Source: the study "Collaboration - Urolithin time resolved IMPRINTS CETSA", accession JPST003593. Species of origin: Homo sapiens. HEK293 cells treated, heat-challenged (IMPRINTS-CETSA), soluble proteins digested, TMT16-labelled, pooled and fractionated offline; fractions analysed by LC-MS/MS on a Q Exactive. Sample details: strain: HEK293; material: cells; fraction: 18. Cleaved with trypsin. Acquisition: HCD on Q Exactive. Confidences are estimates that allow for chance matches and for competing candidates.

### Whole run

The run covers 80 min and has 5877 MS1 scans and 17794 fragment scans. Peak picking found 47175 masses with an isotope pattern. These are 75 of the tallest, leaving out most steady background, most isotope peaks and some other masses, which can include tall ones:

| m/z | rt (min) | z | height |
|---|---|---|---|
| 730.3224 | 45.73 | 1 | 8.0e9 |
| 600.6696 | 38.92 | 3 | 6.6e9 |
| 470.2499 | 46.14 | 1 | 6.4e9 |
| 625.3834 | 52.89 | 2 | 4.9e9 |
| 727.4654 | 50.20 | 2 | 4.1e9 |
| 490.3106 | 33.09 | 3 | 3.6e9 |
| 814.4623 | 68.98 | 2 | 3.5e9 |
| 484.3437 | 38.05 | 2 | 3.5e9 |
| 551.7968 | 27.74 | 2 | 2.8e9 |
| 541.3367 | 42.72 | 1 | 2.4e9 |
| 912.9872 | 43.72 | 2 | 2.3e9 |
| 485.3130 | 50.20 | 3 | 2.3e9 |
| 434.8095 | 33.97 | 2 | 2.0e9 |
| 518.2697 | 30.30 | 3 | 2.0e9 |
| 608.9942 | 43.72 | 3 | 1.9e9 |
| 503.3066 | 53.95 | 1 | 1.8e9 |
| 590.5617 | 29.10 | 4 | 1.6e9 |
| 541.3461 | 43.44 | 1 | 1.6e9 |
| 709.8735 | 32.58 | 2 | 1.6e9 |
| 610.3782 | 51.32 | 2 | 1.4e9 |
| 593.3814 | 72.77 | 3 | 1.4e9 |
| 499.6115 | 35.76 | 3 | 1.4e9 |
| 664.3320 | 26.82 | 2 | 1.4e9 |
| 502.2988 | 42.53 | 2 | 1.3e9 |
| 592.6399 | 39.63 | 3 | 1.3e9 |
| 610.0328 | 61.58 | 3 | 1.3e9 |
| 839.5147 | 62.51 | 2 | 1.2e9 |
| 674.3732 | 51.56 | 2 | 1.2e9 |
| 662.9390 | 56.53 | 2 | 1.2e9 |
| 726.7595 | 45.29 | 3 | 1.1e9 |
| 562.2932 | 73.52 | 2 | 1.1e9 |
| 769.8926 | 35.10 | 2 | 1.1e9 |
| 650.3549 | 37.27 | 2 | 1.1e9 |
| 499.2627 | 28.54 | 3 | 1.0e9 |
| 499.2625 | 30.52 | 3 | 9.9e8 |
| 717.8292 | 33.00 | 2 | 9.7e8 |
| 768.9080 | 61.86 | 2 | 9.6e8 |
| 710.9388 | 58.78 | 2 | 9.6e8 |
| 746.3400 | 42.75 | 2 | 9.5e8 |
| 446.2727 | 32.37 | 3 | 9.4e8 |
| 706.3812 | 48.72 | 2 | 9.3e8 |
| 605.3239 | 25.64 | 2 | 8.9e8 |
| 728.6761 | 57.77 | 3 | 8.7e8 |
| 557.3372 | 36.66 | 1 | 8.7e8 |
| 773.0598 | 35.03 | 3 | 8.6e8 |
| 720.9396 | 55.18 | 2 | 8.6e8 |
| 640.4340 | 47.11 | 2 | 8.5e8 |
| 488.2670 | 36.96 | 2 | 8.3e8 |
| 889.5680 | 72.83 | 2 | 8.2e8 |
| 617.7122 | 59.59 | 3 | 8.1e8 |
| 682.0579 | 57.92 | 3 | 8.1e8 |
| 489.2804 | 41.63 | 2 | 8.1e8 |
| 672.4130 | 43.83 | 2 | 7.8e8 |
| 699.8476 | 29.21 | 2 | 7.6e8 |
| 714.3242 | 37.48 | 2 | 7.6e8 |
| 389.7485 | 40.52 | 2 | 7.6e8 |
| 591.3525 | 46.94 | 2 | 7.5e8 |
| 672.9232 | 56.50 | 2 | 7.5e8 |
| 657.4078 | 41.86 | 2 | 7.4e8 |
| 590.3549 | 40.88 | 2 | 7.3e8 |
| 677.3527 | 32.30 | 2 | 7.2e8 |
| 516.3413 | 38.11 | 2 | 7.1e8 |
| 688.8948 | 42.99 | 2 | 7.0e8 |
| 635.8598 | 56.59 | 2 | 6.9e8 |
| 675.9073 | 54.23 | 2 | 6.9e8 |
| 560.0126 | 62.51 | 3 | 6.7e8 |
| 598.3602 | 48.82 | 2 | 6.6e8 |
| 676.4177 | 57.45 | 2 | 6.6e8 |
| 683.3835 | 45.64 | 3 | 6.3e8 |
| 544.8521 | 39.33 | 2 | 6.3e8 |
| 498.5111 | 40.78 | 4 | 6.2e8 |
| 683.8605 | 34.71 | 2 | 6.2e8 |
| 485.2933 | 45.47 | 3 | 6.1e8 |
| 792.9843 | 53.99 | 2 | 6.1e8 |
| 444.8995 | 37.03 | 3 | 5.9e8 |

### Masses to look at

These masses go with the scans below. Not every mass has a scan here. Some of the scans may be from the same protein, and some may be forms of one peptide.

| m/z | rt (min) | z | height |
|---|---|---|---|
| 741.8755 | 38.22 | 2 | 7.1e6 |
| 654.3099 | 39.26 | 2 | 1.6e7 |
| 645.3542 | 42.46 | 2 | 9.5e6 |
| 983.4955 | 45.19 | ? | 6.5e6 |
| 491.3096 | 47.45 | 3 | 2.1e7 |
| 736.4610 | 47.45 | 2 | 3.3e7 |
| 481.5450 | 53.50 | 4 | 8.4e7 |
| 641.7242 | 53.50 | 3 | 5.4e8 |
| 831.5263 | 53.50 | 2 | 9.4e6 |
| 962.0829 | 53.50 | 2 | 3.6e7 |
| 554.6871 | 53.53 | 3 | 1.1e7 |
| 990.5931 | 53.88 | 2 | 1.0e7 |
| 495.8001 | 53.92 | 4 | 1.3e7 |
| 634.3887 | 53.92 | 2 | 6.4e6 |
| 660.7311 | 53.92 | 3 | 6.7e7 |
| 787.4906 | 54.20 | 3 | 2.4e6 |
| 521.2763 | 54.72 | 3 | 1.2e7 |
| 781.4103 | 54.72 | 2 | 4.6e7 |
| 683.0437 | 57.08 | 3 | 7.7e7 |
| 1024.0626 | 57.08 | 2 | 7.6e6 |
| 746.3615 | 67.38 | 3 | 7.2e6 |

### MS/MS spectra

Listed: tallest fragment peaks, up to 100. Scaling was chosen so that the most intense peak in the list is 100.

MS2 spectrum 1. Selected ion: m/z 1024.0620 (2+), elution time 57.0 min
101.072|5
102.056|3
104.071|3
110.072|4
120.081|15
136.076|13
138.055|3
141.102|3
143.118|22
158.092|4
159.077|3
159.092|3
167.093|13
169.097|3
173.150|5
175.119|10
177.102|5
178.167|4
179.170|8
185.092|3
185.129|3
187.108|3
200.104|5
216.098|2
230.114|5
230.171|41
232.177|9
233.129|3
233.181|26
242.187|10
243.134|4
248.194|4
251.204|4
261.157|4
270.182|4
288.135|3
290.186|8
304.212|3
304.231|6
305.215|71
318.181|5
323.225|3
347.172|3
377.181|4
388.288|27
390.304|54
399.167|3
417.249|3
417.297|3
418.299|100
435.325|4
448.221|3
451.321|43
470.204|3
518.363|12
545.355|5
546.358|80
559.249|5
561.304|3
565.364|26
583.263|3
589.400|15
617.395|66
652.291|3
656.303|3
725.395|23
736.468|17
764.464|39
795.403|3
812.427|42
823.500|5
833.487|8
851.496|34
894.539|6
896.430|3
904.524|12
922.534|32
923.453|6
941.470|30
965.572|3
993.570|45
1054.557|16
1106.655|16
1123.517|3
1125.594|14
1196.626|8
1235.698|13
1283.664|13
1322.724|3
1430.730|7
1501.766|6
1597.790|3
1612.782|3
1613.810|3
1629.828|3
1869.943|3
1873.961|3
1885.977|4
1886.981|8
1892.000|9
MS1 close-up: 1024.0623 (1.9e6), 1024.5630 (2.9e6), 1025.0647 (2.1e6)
Peaks accounted for:
101.072  immonium Q
102.056  immonium E
120.081  immonium F
159.077  int(SA)
185.129  int(AI)
200.104  int(QA)
230.114  int(SAA)
243.134  int(IE)
305.215  cleaved tag
347.172  int(QAF)
377.181  int(AFSA)
390.304  a1+
418.299  b1+
451.321  y1+
518.363  a2+
546.358  b2+
565.364  y2+
589.400  a3+
617.395  b3+
725.395  y3+
736.468  a4+
764.464  b4+
795.403  y4-NH3+
812.427  y4+
823.500  a5+
833.487  b5-H2O+
851.496  b5+
894.539  a6+
904.524  b6-H2O+
922.534  b6+
923.453  y5-H2O+
941.470  y5+
965.572  a7+
993.570  b7+
1054.557  y6+
1106.655  b8+
1125.594  y7+
1196.626  y8+
1235.698  b9+
1283.664  y9+
1322.724  b10+
1430.730  y10+
1501.766  y11+
1629.828  y12+
Candidate sequences:
* (tmtpro)-LQAFSAAIESC(cam)NK(tmtpro), 99%

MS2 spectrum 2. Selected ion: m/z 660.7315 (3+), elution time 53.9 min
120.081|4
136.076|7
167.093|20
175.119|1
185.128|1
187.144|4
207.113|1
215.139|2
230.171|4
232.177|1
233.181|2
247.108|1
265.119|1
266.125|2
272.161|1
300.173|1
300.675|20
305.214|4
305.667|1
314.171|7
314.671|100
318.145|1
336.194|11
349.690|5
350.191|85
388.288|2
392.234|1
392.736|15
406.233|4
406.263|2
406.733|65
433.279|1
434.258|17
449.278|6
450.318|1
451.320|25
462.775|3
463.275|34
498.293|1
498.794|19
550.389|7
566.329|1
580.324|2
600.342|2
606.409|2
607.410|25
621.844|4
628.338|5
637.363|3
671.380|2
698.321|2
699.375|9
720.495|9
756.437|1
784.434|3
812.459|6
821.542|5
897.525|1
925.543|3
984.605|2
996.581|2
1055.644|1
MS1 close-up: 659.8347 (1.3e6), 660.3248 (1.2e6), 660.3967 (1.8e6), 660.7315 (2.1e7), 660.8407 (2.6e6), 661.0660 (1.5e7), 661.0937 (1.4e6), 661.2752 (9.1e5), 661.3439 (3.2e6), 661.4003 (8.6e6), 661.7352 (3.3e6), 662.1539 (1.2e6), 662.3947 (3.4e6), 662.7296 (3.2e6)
Peaks accounted for:
136.076  immonium Y
185.128  int(AL)
187.144  int(TL-CO)
215.139  int(TL)
247.108  int(YT-H2O)
265.119  int(YT)
266.125  int(H(cam)A)
272.161  int(TLG)
305.214  cleaved tag
305.667  b2-H2O++
314.671  b2++
350.191  b3++
406.263  a1+
406.733  b4++
434.258  b1+
451.320  y1+
463.275  b5++
498.794  b6++
550.389  y2+
580.324  b7++
600.342  a2+
607.410  y3+
621.844  b8-H2O++
628.338  b2+
671.380  a3+
699.375  b3+
720.495  y4+
756.437  b11-H2O++
812.459  b4+
821.542  y5+
925.543  b5+
984.605  y6+
996.581  b6+
1055.644  y7+
Candidate sequences:
* (tmtpro)-EH(cam)ALLAYTLGVK(tmtpro), 90%

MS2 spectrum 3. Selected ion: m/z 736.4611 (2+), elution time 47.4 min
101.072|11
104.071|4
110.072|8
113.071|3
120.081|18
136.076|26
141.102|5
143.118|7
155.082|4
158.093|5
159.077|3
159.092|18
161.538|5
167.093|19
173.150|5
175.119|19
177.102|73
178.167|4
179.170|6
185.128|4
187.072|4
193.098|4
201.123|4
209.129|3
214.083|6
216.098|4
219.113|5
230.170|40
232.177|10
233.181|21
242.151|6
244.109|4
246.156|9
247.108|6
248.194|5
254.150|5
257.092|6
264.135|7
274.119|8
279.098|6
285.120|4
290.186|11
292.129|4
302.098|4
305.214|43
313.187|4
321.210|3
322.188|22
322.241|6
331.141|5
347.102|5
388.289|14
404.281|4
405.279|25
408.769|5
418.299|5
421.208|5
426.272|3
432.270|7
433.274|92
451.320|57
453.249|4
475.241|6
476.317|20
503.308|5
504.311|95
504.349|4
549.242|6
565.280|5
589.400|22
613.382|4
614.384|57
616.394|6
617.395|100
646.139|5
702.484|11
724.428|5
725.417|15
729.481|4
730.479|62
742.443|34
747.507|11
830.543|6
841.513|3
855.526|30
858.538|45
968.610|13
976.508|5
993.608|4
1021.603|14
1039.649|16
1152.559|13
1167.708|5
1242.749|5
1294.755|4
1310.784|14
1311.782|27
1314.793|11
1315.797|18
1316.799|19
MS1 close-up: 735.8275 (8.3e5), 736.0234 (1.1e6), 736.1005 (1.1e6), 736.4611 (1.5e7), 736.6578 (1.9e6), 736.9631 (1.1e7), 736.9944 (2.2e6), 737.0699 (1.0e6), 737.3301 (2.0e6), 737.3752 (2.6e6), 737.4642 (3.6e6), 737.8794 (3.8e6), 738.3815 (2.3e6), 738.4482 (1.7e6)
Peaks accounted for:
101.072  immonium Q
136.076  immonium Y
185.128  int(AL)
242.151  int(LQ)
264.135  int(QY-CO)
292.129  int(QY)
305.214  cleaved tag
405.279  a1+
426.272  int(ALLQ)
433.274  b1+
451.320  y1+
476.317  a2+
504.311  b2+
589.400  a3+
614.384  y2+
617.395  b3+
702.484  a4+
724.428  y3-H2O+
725.417  y3-NH3+
730.479  b4+
742.443  y3+
830.543  a5+
841.513  b5-NH3+
855.526  y4+
858.538  b5+
968.610  y5+
993.608  a6+
1021.603  b6+
1039.649  y6+
Candidate sequences:
* (tmtpro)-QALLQYK(tmtpro), 99%

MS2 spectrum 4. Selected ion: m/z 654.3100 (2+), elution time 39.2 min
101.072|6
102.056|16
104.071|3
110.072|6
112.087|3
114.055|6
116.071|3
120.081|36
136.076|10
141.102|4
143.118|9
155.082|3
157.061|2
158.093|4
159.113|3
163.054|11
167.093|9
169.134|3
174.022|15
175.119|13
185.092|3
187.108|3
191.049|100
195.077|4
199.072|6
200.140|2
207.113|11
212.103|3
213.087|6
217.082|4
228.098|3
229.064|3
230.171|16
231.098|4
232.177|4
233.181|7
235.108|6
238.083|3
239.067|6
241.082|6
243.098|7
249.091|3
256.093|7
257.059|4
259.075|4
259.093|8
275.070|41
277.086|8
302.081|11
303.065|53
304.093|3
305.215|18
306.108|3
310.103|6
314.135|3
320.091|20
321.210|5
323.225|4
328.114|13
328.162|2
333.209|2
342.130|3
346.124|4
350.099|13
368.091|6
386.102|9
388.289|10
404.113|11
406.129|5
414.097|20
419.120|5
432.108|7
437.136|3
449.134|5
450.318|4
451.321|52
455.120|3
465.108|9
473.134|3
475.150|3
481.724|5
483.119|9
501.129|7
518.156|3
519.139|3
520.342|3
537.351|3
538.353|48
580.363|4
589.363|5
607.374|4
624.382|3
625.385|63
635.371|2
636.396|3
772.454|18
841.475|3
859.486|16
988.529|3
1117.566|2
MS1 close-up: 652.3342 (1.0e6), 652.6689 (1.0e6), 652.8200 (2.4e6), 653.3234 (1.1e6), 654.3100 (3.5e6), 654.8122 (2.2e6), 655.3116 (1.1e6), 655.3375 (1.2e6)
Peaks accounted for: nothing assigned
Candidate sequences: unassigned

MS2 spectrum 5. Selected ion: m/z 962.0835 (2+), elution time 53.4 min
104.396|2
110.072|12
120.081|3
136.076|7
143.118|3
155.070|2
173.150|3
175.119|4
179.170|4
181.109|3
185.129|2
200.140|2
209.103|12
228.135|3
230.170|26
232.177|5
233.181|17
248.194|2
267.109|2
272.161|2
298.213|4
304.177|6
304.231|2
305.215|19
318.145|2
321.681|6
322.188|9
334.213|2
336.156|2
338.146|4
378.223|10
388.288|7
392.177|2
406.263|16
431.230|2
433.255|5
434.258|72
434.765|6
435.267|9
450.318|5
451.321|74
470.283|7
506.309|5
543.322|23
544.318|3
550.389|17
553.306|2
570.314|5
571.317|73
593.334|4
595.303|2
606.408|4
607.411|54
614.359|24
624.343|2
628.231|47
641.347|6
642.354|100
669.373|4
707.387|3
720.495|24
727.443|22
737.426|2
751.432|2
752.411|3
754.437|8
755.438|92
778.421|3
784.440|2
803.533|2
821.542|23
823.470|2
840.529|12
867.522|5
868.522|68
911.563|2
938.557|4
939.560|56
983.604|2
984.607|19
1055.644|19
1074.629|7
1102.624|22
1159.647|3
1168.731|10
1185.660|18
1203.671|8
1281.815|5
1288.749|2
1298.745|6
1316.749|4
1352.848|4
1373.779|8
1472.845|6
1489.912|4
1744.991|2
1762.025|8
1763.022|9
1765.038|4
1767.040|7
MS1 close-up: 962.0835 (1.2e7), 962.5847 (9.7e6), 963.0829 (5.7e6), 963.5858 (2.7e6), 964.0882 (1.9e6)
Relative to scan 2, this peptide measures about 57.02 Da lighter. Shared peaks include scan 2's b1+, y1+, y2+, y3+, y4+, y5+, y6+ and y7+. Moved by the same mass: scan 2's b2+ to 571.317, b3+ to 642.354, b4+ to 755.438, b5+ to 868.522, b6+ to 939.560.
Peaks accounted for:
110.072  immonium H
136.076  immonium Y
181.109  int(HA-CO)
185.129  int(AL)
209.103  int(HA)
272.161  int(TLG)
298.213  int(ALL)
305.215  cleaved tag
318.145  int(AYT-H2O)
322.188  int(HAL)
336.156  int(AYT)
406.263  a1+
434.258  b1+
451.321  y1+
470.283  b6++
543.322  a2+
550.389  y2+
553.306  b2-H2O+
571.317  b2+
593.334  b8-H2O++
607.411  y3+
614.359  a3+
624.343  b3-H2O+
642.354  b3+
720.495  y4+
727.443  a4+
737.426  b4-H2O+
755.438  b4+
803.533  y5-H2O+
821.542  y5+
840.529  a5+
868.522  b5+
911.563  a6+
939.560  b6+
984.607  y6+
1055.644  y7+
1074.629  a7+
1102.624  b7+
1168.731  y8+
1185.660  b8-H2O+
1203.671  b8+
1281.815  y9+
1298.745  b9-H2O+
1316.749  b9+
1352.848  y10+
1373.779  b10+
1472.845  b11+
1489.912  y11+
Candidate sequences:
* (tmtpro)-EHALLAYTLGVK(tmtpro), 99%

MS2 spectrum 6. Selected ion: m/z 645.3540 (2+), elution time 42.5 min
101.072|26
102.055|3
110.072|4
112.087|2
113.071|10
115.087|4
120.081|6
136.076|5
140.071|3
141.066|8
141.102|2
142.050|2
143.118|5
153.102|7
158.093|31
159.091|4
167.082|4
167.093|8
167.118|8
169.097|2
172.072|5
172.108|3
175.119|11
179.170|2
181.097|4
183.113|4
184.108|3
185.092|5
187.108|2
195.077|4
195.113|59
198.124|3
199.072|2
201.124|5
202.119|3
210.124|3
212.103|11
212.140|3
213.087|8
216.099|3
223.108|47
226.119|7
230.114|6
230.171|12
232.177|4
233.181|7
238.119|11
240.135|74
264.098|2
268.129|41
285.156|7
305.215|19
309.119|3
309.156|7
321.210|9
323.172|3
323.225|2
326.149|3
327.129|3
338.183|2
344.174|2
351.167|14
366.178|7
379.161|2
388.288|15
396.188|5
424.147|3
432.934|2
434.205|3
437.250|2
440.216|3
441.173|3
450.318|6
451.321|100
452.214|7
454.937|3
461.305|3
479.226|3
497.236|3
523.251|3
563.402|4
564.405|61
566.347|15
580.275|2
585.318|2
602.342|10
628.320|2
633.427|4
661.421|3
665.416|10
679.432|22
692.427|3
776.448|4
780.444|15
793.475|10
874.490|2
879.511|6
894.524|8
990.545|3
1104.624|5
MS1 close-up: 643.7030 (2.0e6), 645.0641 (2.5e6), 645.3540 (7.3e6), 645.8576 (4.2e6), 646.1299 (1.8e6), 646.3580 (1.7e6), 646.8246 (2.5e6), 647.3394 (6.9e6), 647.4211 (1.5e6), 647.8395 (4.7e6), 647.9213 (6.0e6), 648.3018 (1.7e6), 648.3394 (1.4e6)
Peaks accounted for: nothing assigned
Candidate sequences: not identified

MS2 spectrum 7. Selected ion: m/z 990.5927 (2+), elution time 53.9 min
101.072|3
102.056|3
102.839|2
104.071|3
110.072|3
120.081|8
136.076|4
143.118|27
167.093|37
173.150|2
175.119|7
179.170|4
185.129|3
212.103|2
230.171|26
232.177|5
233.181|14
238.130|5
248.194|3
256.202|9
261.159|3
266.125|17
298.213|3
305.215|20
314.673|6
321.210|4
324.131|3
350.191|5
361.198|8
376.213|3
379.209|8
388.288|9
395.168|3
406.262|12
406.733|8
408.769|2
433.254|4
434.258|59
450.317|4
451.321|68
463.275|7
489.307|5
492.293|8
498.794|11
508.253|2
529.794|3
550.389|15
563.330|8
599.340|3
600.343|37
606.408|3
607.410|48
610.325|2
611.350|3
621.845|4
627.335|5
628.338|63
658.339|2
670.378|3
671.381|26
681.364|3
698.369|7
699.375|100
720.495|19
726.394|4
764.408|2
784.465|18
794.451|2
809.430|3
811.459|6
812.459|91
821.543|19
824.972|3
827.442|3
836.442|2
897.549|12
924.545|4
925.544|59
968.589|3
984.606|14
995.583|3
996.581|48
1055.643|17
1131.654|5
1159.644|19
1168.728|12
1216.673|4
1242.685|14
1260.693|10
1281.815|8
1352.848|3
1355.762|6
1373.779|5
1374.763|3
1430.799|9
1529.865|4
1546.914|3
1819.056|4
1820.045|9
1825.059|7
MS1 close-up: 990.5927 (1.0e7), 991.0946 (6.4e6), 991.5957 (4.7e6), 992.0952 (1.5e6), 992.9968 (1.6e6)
The same neutral mass as scan 2, in a different charge state and at about the same time. Recurring here: that scan's b6++, y1+, y2+, y3+, y4+, y5+, y6+ and y7+.
Peaks accounted for:
102.056  immonium E
110.072  immonium H
136.076  immonium Y
185.129  int(AL)
238.130  int(H(cam)A-CO)
266.125  int(H(cam)A)
298.213  int(ALL)
305.215  cleaved tag
379.209  int(H(cam)AL)
406.262  a1+
434.258  b1+
451.321  y1+
492.293  int(H(cam)ALL)
498.794  b6++
550.389  y2+
600.343  a2+
607.410  y3+
610.325  b2-H2O+
621.845  b8-H2O++
628.338  b2+
671.381  a3+
681.364  b3-H2O+
699.375  b3+
720.495  y4+
784.465  a4+
794.451  b4-H2O+
812.459  b4+
821.543  y5+
897.549  a5+
925.544  b5+
968.589  a6+
984.606  y6+
996.581  b6+
1055.643  y7+
1131.654  a7+
1159.644  b7+
1168.728  y8+
1242.685  b8-H2O+
1260.693  b8+
1281.815  y9+
1352.848  y10+
1355.762  b9-H2O+
1373.779  b9+
1430.799  b10+
1529.865  b11+
Candidate sequences:
* (tmtpro)-EH(cam)ALLAYTLGVK(tmtpro), 90%

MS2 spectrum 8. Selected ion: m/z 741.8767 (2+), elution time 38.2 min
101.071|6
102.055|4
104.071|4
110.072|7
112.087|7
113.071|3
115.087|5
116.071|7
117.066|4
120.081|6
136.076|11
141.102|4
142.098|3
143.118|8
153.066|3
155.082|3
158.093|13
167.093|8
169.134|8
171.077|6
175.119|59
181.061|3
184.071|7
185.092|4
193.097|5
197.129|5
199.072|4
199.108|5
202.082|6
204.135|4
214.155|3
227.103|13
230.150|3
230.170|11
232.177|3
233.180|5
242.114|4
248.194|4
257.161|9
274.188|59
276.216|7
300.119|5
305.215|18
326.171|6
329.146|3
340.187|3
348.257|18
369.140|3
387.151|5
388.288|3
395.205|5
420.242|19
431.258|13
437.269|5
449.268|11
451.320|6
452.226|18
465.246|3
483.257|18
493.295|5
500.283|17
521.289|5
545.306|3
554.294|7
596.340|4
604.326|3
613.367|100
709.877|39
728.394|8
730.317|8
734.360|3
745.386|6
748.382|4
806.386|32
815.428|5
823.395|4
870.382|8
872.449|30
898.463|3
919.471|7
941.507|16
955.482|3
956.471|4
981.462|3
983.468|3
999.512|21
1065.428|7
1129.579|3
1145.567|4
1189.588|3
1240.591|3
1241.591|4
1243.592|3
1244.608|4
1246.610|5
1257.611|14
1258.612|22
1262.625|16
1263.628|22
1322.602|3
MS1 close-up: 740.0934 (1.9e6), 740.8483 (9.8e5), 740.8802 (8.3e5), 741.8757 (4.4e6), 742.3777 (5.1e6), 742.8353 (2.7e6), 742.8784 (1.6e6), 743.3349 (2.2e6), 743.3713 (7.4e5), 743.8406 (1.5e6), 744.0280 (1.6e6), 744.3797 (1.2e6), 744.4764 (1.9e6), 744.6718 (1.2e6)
Peaks accounted for:
102.055  immonium E
112.087  immonium R-NH3
158.093  y1-NH3+
175.119  y1+
257.161  y2-NH3+
274.188  y2+
305.215  cleaved tag
326.171  int(DLP)
340.187  int(LPE)
420.242  b1+
483.257  y4-NH3+
493.295  a2+
500.283  y4+
521.289  b2+
596.340  y5-NH3+
604.326  b3-CH4SO+
613.367  y5+
709.877  prec-CH4SO++
728.394  y6+
806.386  b5-CH4SO+
815.428  y7+
870.382  b5+
898.463  y8-CH4SO+
919.471  b6-CH4SO+
983.468  b6+
999.512  y9-CH4SO+
1145.567  b8-CH4SO+
Candidate sequences:
* (tmtpro)-DTM(ox)SDLPEVR, 99%

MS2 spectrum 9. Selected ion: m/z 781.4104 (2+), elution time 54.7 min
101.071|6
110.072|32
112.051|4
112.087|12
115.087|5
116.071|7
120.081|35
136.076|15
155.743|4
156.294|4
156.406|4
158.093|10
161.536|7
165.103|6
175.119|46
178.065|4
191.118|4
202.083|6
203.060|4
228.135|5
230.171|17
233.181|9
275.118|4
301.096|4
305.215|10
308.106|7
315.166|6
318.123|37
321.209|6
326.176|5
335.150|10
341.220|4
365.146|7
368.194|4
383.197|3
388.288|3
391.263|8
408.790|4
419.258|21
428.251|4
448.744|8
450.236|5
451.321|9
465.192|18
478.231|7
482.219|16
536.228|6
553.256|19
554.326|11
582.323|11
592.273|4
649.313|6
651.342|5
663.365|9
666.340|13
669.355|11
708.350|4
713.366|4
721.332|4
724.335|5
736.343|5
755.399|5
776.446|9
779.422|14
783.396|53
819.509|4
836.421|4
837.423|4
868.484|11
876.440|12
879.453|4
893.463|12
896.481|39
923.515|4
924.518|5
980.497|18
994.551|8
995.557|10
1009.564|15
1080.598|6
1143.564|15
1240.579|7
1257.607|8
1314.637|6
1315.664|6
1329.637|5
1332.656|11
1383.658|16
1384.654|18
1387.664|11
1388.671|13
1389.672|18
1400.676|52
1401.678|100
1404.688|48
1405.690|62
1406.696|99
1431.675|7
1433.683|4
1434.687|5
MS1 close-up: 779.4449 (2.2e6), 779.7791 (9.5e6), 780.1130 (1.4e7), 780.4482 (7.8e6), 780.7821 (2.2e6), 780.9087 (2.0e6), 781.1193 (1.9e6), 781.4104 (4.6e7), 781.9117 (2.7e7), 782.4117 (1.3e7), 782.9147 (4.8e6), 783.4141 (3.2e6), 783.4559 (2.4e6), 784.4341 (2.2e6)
Peaks accounted for:
112.087  immonium R-NH3
120.081  immonium F
136.076  immonium Y
158.093  y1-NH3+
175.119  y1+
305.215  cleaved tag
315.166  int(SNL)
318.123  y2-NH3+
335.150  y2+
341.220  int(NLL)
365.146  int(YSN)
391.263  a1+
419.258  b1+
428.251  int(SNLL)
465.192  y3-NH3+
478.231  int(YSNL)
482.219  y3+
536.228  y4-NH3+
553.256  y4+
554.326  a2+
582.323  b2+
649.313  y5-NH3+
651.342  b3-H2O+
666.340  y5+
669.355  b3+
755.399  a4+
779.422  y6+
783.396  b4+
868.484  a5+
876.440  y7-NH3+
879.453  b5-NH3+
893.463  y7+
896.481  b5+
980.497  y8+
1009.564  b6+
1080.598  b7+
1143.564  y9+
Candidate sequences:
* (tmtpro)-NYSNLLAFC(cam)R, 99%

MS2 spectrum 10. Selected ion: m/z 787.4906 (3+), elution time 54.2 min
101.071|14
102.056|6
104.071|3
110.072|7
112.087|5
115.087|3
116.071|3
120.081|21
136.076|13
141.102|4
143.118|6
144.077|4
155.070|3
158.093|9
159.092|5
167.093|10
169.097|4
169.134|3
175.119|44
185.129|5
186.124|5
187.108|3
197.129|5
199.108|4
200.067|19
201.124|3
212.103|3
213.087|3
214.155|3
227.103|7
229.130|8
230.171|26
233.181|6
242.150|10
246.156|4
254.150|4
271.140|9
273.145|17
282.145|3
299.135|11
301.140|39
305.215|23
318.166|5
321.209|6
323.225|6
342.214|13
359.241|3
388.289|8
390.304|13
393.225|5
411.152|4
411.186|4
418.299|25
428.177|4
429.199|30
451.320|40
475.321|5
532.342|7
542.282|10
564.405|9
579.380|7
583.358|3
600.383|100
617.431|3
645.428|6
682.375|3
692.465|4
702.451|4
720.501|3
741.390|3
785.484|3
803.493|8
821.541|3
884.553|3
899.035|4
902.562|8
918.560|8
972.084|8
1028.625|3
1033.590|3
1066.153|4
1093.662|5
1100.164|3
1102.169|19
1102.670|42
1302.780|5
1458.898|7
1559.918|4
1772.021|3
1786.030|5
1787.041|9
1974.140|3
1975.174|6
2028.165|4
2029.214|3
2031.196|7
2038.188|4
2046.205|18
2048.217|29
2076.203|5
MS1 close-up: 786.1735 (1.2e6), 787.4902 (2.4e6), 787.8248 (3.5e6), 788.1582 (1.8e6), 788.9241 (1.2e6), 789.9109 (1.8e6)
Peaks accounted for:
102.056  immonium E
112.087  immonium R-NH3
305.215  cleaved tag
390.304  a1+
418.299  b1+
451.320  y1+
475.321  b2+
532.342  b3+
564.405  y2+
617.431  a4+
645.428  b4+
702.451  b5+
720.501  y4+
785.484  b6-H2O+
803.493  b6+
821.541  y5+
884.553  b7-H2O+
899.035  b16++
902.562  b7+
972.084  y17++
1458.898  y11+
Candidate sequences:
* (tmtpro)-IGGIGTVPVGRVETGVLK(tmtpro), 99%

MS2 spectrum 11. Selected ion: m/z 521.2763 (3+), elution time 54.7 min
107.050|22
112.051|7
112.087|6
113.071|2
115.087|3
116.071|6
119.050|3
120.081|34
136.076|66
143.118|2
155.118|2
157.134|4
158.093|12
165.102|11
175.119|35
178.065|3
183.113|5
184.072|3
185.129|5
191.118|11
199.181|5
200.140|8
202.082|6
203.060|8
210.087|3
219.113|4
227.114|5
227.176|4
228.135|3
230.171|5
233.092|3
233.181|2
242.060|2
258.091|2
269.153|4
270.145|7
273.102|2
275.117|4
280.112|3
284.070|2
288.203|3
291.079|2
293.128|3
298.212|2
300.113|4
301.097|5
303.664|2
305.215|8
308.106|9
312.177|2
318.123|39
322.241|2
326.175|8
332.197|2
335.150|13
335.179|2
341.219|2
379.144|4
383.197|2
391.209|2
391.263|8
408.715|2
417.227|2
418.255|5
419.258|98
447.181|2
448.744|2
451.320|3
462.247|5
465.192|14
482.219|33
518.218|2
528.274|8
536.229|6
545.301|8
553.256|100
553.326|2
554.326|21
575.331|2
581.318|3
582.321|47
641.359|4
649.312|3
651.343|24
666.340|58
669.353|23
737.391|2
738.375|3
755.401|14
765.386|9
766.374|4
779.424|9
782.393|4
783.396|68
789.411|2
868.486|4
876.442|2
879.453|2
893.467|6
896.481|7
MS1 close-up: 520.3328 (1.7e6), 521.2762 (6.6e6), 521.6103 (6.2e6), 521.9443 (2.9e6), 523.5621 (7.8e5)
The same neutral mass as scan 9, at another charge and at about the same time. Shared peaks include scan 9's b5+, y1+, y2+, y3+, y4+, y5+, y6+ and y7+.
Peaks accounted for:
112.087  immonium R-NH3
120.081  immonium F
136.076  immonium Y
157.134  int(LA-CO)
158.093  y1-NH3+
175.119  y1+
184.072  int(SN-H2O)
185.129  int(LA)
191.118  int(AF-CO)
199.181  int(LL-CO)
200.140  int(NL-CO)
202.082  int(SN)
219.113  int(AF)
227.176  int(LL)
228.135  int(NL)
280.112  int(FC(cam)-CO)
298.212  int(LLA)
305.215  cleaved tag
308.106  int(FC(cam))
318.123  y2-NH3+
332.197  int(LAF)
335.150  y2+
341.219  int(NLL)
379.144  int(AFC(cam))
391.263  a1+
419.258  b1+
465.192  y3-NH3+
482.219  y3+
536.229  y4-NH3+
553.256  y4+
554.326  a2+
582.321  b2+
641.359  a3+
649.312  y5-NH3+
651.343  b3-H2O+
666.340  y5+
669.353  b3+
755.401  a4+
765.386  b4-H2O+
766.374  b4-NH3+
779.424  y6+
783.396  b4+
868.486  a5+
876.442  y7-NH3+
879.453  b5-NH3+
893.467  y7+
896.481  b5+
Candidate sequences:
* (tmtpro)-NYSNLLAFC(cam)R, 99%

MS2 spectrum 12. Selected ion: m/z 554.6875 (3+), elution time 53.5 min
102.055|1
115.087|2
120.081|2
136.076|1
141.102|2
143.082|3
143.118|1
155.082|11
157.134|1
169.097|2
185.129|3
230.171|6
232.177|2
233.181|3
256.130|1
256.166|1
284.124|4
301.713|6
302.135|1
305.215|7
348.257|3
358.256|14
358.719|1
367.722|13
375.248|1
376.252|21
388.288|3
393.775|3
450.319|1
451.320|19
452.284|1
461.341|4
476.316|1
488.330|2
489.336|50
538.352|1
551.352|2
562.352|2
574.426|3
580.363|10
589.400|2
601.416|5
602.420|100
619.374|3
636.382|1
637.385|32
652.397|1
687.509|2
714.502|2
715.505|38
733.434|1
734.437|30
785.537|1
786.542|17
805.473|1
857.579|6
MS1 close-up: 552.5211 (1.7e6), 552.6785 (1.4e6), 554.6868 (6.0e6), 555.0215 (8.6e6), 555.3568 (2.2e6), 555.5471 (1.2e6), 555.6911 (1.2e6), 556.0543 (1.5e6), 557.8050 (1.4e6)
Peaks accounted for:
102.055  immonium E
115.087  int(AA-CO)
141.102  int(AP-CO)
143.082  int(AA)
155.082  int(PG)
157.134  int(LA-CO)
169.097  int(AP)
185.129  int(LA)
256.166  int(LAA)
284.124  int(PGE)
305.215  cleaved tag
348.257  a1+
358.719  y4-H2O++
367.722  y4++
376.252  b1+
451.320  y1+
461.341  a2+
489.336  b2+
562.352  y2-H2O+
574.426  a3+
580.363  y2+
602.420  b3+
619.374  y3-H2O+
637.385  y3+
687.509  a4+
715.505  b4+
734.437  y4+
786.542  b5+
805.473  y5+
857.579  b6+
Candidate sequences:
* (tmtpro)-AIILAAAPGEK(tmtpro), 99%

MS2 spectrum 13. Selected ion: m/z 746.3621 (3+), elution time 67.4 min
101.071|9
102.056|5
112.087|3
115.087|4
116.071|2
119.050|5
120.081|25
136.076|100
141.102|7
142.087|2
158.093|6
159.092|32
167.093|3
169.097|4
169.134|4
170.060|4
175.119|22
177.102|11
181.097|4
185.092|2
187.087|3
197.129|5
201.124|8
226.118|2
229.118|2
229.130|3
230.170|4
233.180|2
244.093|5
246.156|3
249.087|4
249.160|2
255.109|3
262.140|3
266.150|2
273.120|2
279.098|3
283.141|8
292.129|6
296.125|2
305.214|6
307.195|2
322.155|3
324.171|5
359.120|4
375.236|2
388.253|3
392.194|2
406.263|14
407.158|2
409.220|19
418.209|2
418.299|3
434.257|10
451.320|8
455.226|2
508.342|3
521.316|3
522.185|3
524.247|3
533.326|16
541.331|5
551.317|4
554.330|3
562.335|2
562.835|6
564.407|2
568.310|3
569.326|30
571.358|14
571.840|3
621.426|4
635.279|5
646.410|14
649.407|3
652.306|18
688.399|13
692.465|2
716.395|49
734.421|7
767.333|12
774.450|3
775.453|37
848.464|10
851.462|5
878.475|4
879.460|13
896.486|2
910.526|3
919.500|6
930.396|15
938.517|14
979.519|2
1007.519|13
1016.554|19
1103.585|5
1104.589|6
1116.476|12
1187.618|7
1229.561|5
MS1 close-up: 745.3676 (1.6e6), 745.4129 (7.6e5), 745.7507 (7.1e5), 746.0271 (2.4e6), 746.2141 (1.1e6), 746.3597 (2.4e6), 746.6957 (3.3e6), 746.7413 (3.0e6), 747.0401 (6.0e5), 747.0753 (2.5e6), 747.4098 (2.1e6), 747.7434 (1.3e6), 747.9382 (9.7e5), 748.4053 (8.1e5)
Peaks accounted for:
101.071  immonium Q
112.087  immonium R-NH3
120.081  immonium F
136.076  immonium Y
158.093  y1-NH3+
159.092  immonium W
175.119  y1+
229.130  y2-NH3+
244.093  int(DQ)
246.156  y2+
279.098  int(YD)
292.129  int(YQ)
305.214  cleaved tag
359.120  int(DQD)
392.194  y3-NH3+
406.263  b1+
407.158  int(YDQ)
409.220  y3+
522.185  int(YDQD)
524.247  y4+
541.331  a2+
551.317  b2-H2O+
569.326  b2+
635.279  y5-NH3+
652.306  y5+
688.399  a3+
716.395  b3+
767.333  y6+
851.462  a4+
879.460  b4+
930.396  y7+
979.519  a5+
1007.519  b5+
1103.585  b6-NH3+
1104.589  b6-NH3+ isotope
1116.476  y8+
1229.561  y9+
Candidate sequences:
* (tmtpro)-TYFYQLWYDQDYAR at M+1, 99%

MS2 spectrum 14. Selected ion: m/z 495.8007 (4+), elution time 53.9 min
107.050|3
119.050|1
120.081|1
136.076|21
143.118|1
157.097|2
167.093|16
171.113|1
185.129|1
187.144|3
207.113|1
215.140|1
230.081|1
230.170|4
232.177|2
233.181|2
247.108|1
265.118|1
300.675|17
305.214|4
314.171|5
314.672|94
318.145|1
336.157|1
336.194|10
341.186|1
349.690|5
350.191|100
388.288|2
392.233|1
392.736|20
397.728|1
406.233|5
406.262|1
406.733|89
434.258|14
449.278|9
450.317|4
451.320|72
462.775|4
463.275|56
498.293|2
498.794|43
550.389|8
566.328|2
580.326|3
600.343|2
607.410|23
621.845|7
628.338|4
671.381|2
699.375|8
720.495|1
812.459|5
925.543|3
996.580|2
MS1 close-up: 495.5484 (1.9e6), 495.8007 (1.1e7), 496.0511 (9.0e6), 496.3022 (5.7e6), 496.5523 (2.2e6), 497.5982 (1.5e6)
The same neutral mass as scan 2, at another charge and at about the same time. Shared peaks include scan 2's b5++, b6+, b6++, b7++, y1+, y2+, y3+ and y4+.
Peaks accounted for:
136.076  immonium Y
143.118  int(LG-CO)
157.097  int(GV)
171.113  int(LG)
185.129  int(AL)
187.144  int(TL-CO)
215.140  int(TL)
247.108  int(YT-H2O)
265.118  int(YT)
305.214  cleaved tag
314.672  b2++
318.145  int(AYT-H2O)
336.157  int(AYT)
341.186  b3-H2O++
350.191  b3++
397.728  b4-H2O++
406.262  a1+
406.733  b4++
434.258  b1+
451.320  y1+
463.275  b5++
498.794  b6++
550.389  y2+
580.326  b7++
600.343  a2+
607.410  y3+
621.845  b8-H2O++
628.338  b2+
671.381  a3+
699.375  b3+
720.495  y4+
812.459  b4+
925.543  b5+
996.580  b6+
Candidate sequences:
* (tmtpro)-EH(cam)ALLAYTLGVK(tmtpro), 90%

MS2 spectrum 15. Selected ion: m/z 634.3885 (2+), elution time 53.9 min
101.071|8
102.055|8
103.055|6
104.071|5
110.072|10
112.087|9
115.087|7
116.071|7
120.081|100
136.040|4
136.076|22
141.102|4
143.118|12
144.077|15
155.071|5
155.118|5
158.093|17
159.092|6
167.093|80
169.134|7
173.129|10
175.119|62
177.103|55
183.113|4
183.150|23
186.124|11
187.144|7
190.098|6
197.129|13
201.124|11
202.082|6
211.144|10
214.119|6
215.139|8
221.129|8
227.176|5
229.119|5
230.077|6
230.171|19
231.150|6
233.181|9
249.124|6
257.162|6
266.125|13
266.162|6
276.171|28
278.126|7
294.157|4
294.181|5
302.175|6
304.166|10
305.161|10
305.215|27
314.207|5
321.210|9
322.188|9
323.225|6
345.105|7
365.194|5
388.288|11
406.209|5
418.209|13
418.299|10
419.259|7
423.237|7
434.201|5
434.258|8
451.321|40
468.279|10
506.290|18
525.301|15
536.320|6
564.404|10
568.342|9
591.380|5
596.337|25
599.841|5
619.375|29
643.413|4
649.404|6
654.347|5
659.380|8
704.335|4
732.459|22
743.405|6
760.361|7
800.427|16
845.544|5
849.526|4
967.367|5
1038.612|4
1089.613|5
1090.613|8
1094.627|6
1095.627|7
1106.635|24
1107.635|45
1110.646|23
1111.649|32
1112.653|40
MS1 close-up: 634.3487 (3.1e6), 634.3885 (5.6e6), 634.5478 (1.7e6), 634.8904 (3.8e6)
Peaks accounted for:
112.087  immonium R-NH3
120.081  immonium F
158.093  y1-NH3+
175.119  y1+
305.161  y2-NH3+
305.215  cleaved tag
314.207  int(SII)
322.188  y2+
406.209  y3-NH3+
419.259  b1+
423.237  y3+
506.290  b2+
536.320  y4+
591.380  a3+
619.375  b3+
649.404  y5+
732.459  b4+
845.544  b5+
849.526  y7+
Candidate sequences:
* (tmtpro)-NSIILTFR, 99%

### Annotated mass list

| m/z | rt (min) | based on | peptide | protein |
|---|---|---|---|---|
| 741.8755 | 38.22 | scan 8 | (tmtpro)-DTM(ox)SDLPEVR | DNMT1 |
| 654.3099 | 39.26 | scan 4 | unknown | - |
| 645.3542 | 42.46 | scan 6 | unknown | - |
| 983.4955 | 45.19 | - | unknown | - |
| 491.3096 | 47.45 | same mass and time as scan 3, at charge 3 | (tmtpro)-QALLQYK(tmtpro) | FKBP4 |
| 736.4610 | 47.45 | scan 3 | (tmtpro)-QALLQYK(tmtpro) | FKBP4 |
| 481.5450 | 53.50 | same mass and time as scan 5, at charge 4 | (tmtpro)-EHALLAYTLGVK(tmtpro) | EEF1A1 (or a close relative) |
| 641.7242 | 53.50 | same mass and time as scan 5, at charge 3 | (tmtpro)-EHALLAYTLGVK(tmtpro) | EEF1A1 (or a close relative) |
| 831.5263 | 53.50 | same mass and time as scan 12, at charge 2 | (tmtpro)-AIILAAAPGEK(tmtpro) | DNMT1 |
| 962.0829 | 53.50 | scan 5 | (tmtpro)-EHALLAYTLGVK(tmtpro) | EEF1A1 (or a close relative) |
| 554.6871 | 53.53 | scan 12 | (tmtpro)-AIILAAAPGEK(tmtpro) | DNMT1 |
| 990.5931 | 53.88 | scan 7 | (tmtpro)-EH(cam)ALLAYTLGVK(tmtpro) | EEF1A1 (or a close relative) |
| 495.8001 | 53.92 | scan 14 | (tmtpro)-EH(cam)ALLAYTLGVK(tmtpro) | EEF1A1 (or a close relative) |
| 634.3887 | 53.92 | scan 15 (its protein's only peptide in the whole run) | (tmtpro)-NSIILTFR | SLC25A44 (rests on one peptide) |
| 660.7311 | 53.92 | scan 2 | (tmtpro)-EH(cam)ALLAYTLGVK(tmtpro) | EEF1A1 (or a close relative) |
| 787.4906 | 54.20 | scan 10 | (tmtpro)-IGGIGTVPVGRVETGVLK(tmtpro) | EEF1A1 (or a close relative) |
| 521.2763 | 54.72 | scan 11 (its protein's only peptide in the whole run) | (tmtpro)-NYSNLLAFC(cam)R | MTX2 (rests on one peptide) |
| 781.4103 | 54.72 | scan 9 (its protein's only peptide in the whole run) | (tmtpro)-NYSNLLAFC(cam)R | MTX2 (rests on one peptide) |
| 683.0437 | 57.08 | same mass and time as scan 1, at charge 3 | (tmtpro)-LQAFSAAIESC(cam)NK(tmtpro) | FKBP4 |
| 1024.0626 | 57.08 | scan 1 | (tmtpro)-LQAFSAAIESC(cam)NK(tmtpro) | FKBP4 |
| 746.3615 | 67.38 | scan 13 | (tmtpro)-TYFYQLWYDQDYAR at M+1 | DNMT1 |

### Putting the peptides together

- Scans 1 and 3: 2 peptides of Peptidyl-prolyl cis-trans isomerase FKBP4 (FKBP4, Q02790). These scans cover residues 288-294 and 332-344 of its 459 residues.
- Scans 2, 5, 7, 10 and 14: 2 peptides of Elongation factor 1-alpha 1 (EEF1A1, P68104). These scans cover residues 135-146 and 256-273 of its 462 residues. Each could also come from a close relative.
- Scans 8, 12 and 13: 3 peptides of DNA (cytosine-5)-methyltransferase 1 (DNMT1, P26358). These scans cover residues 862-875, 1313-1323 and 1369-1378 of its 1616 residues.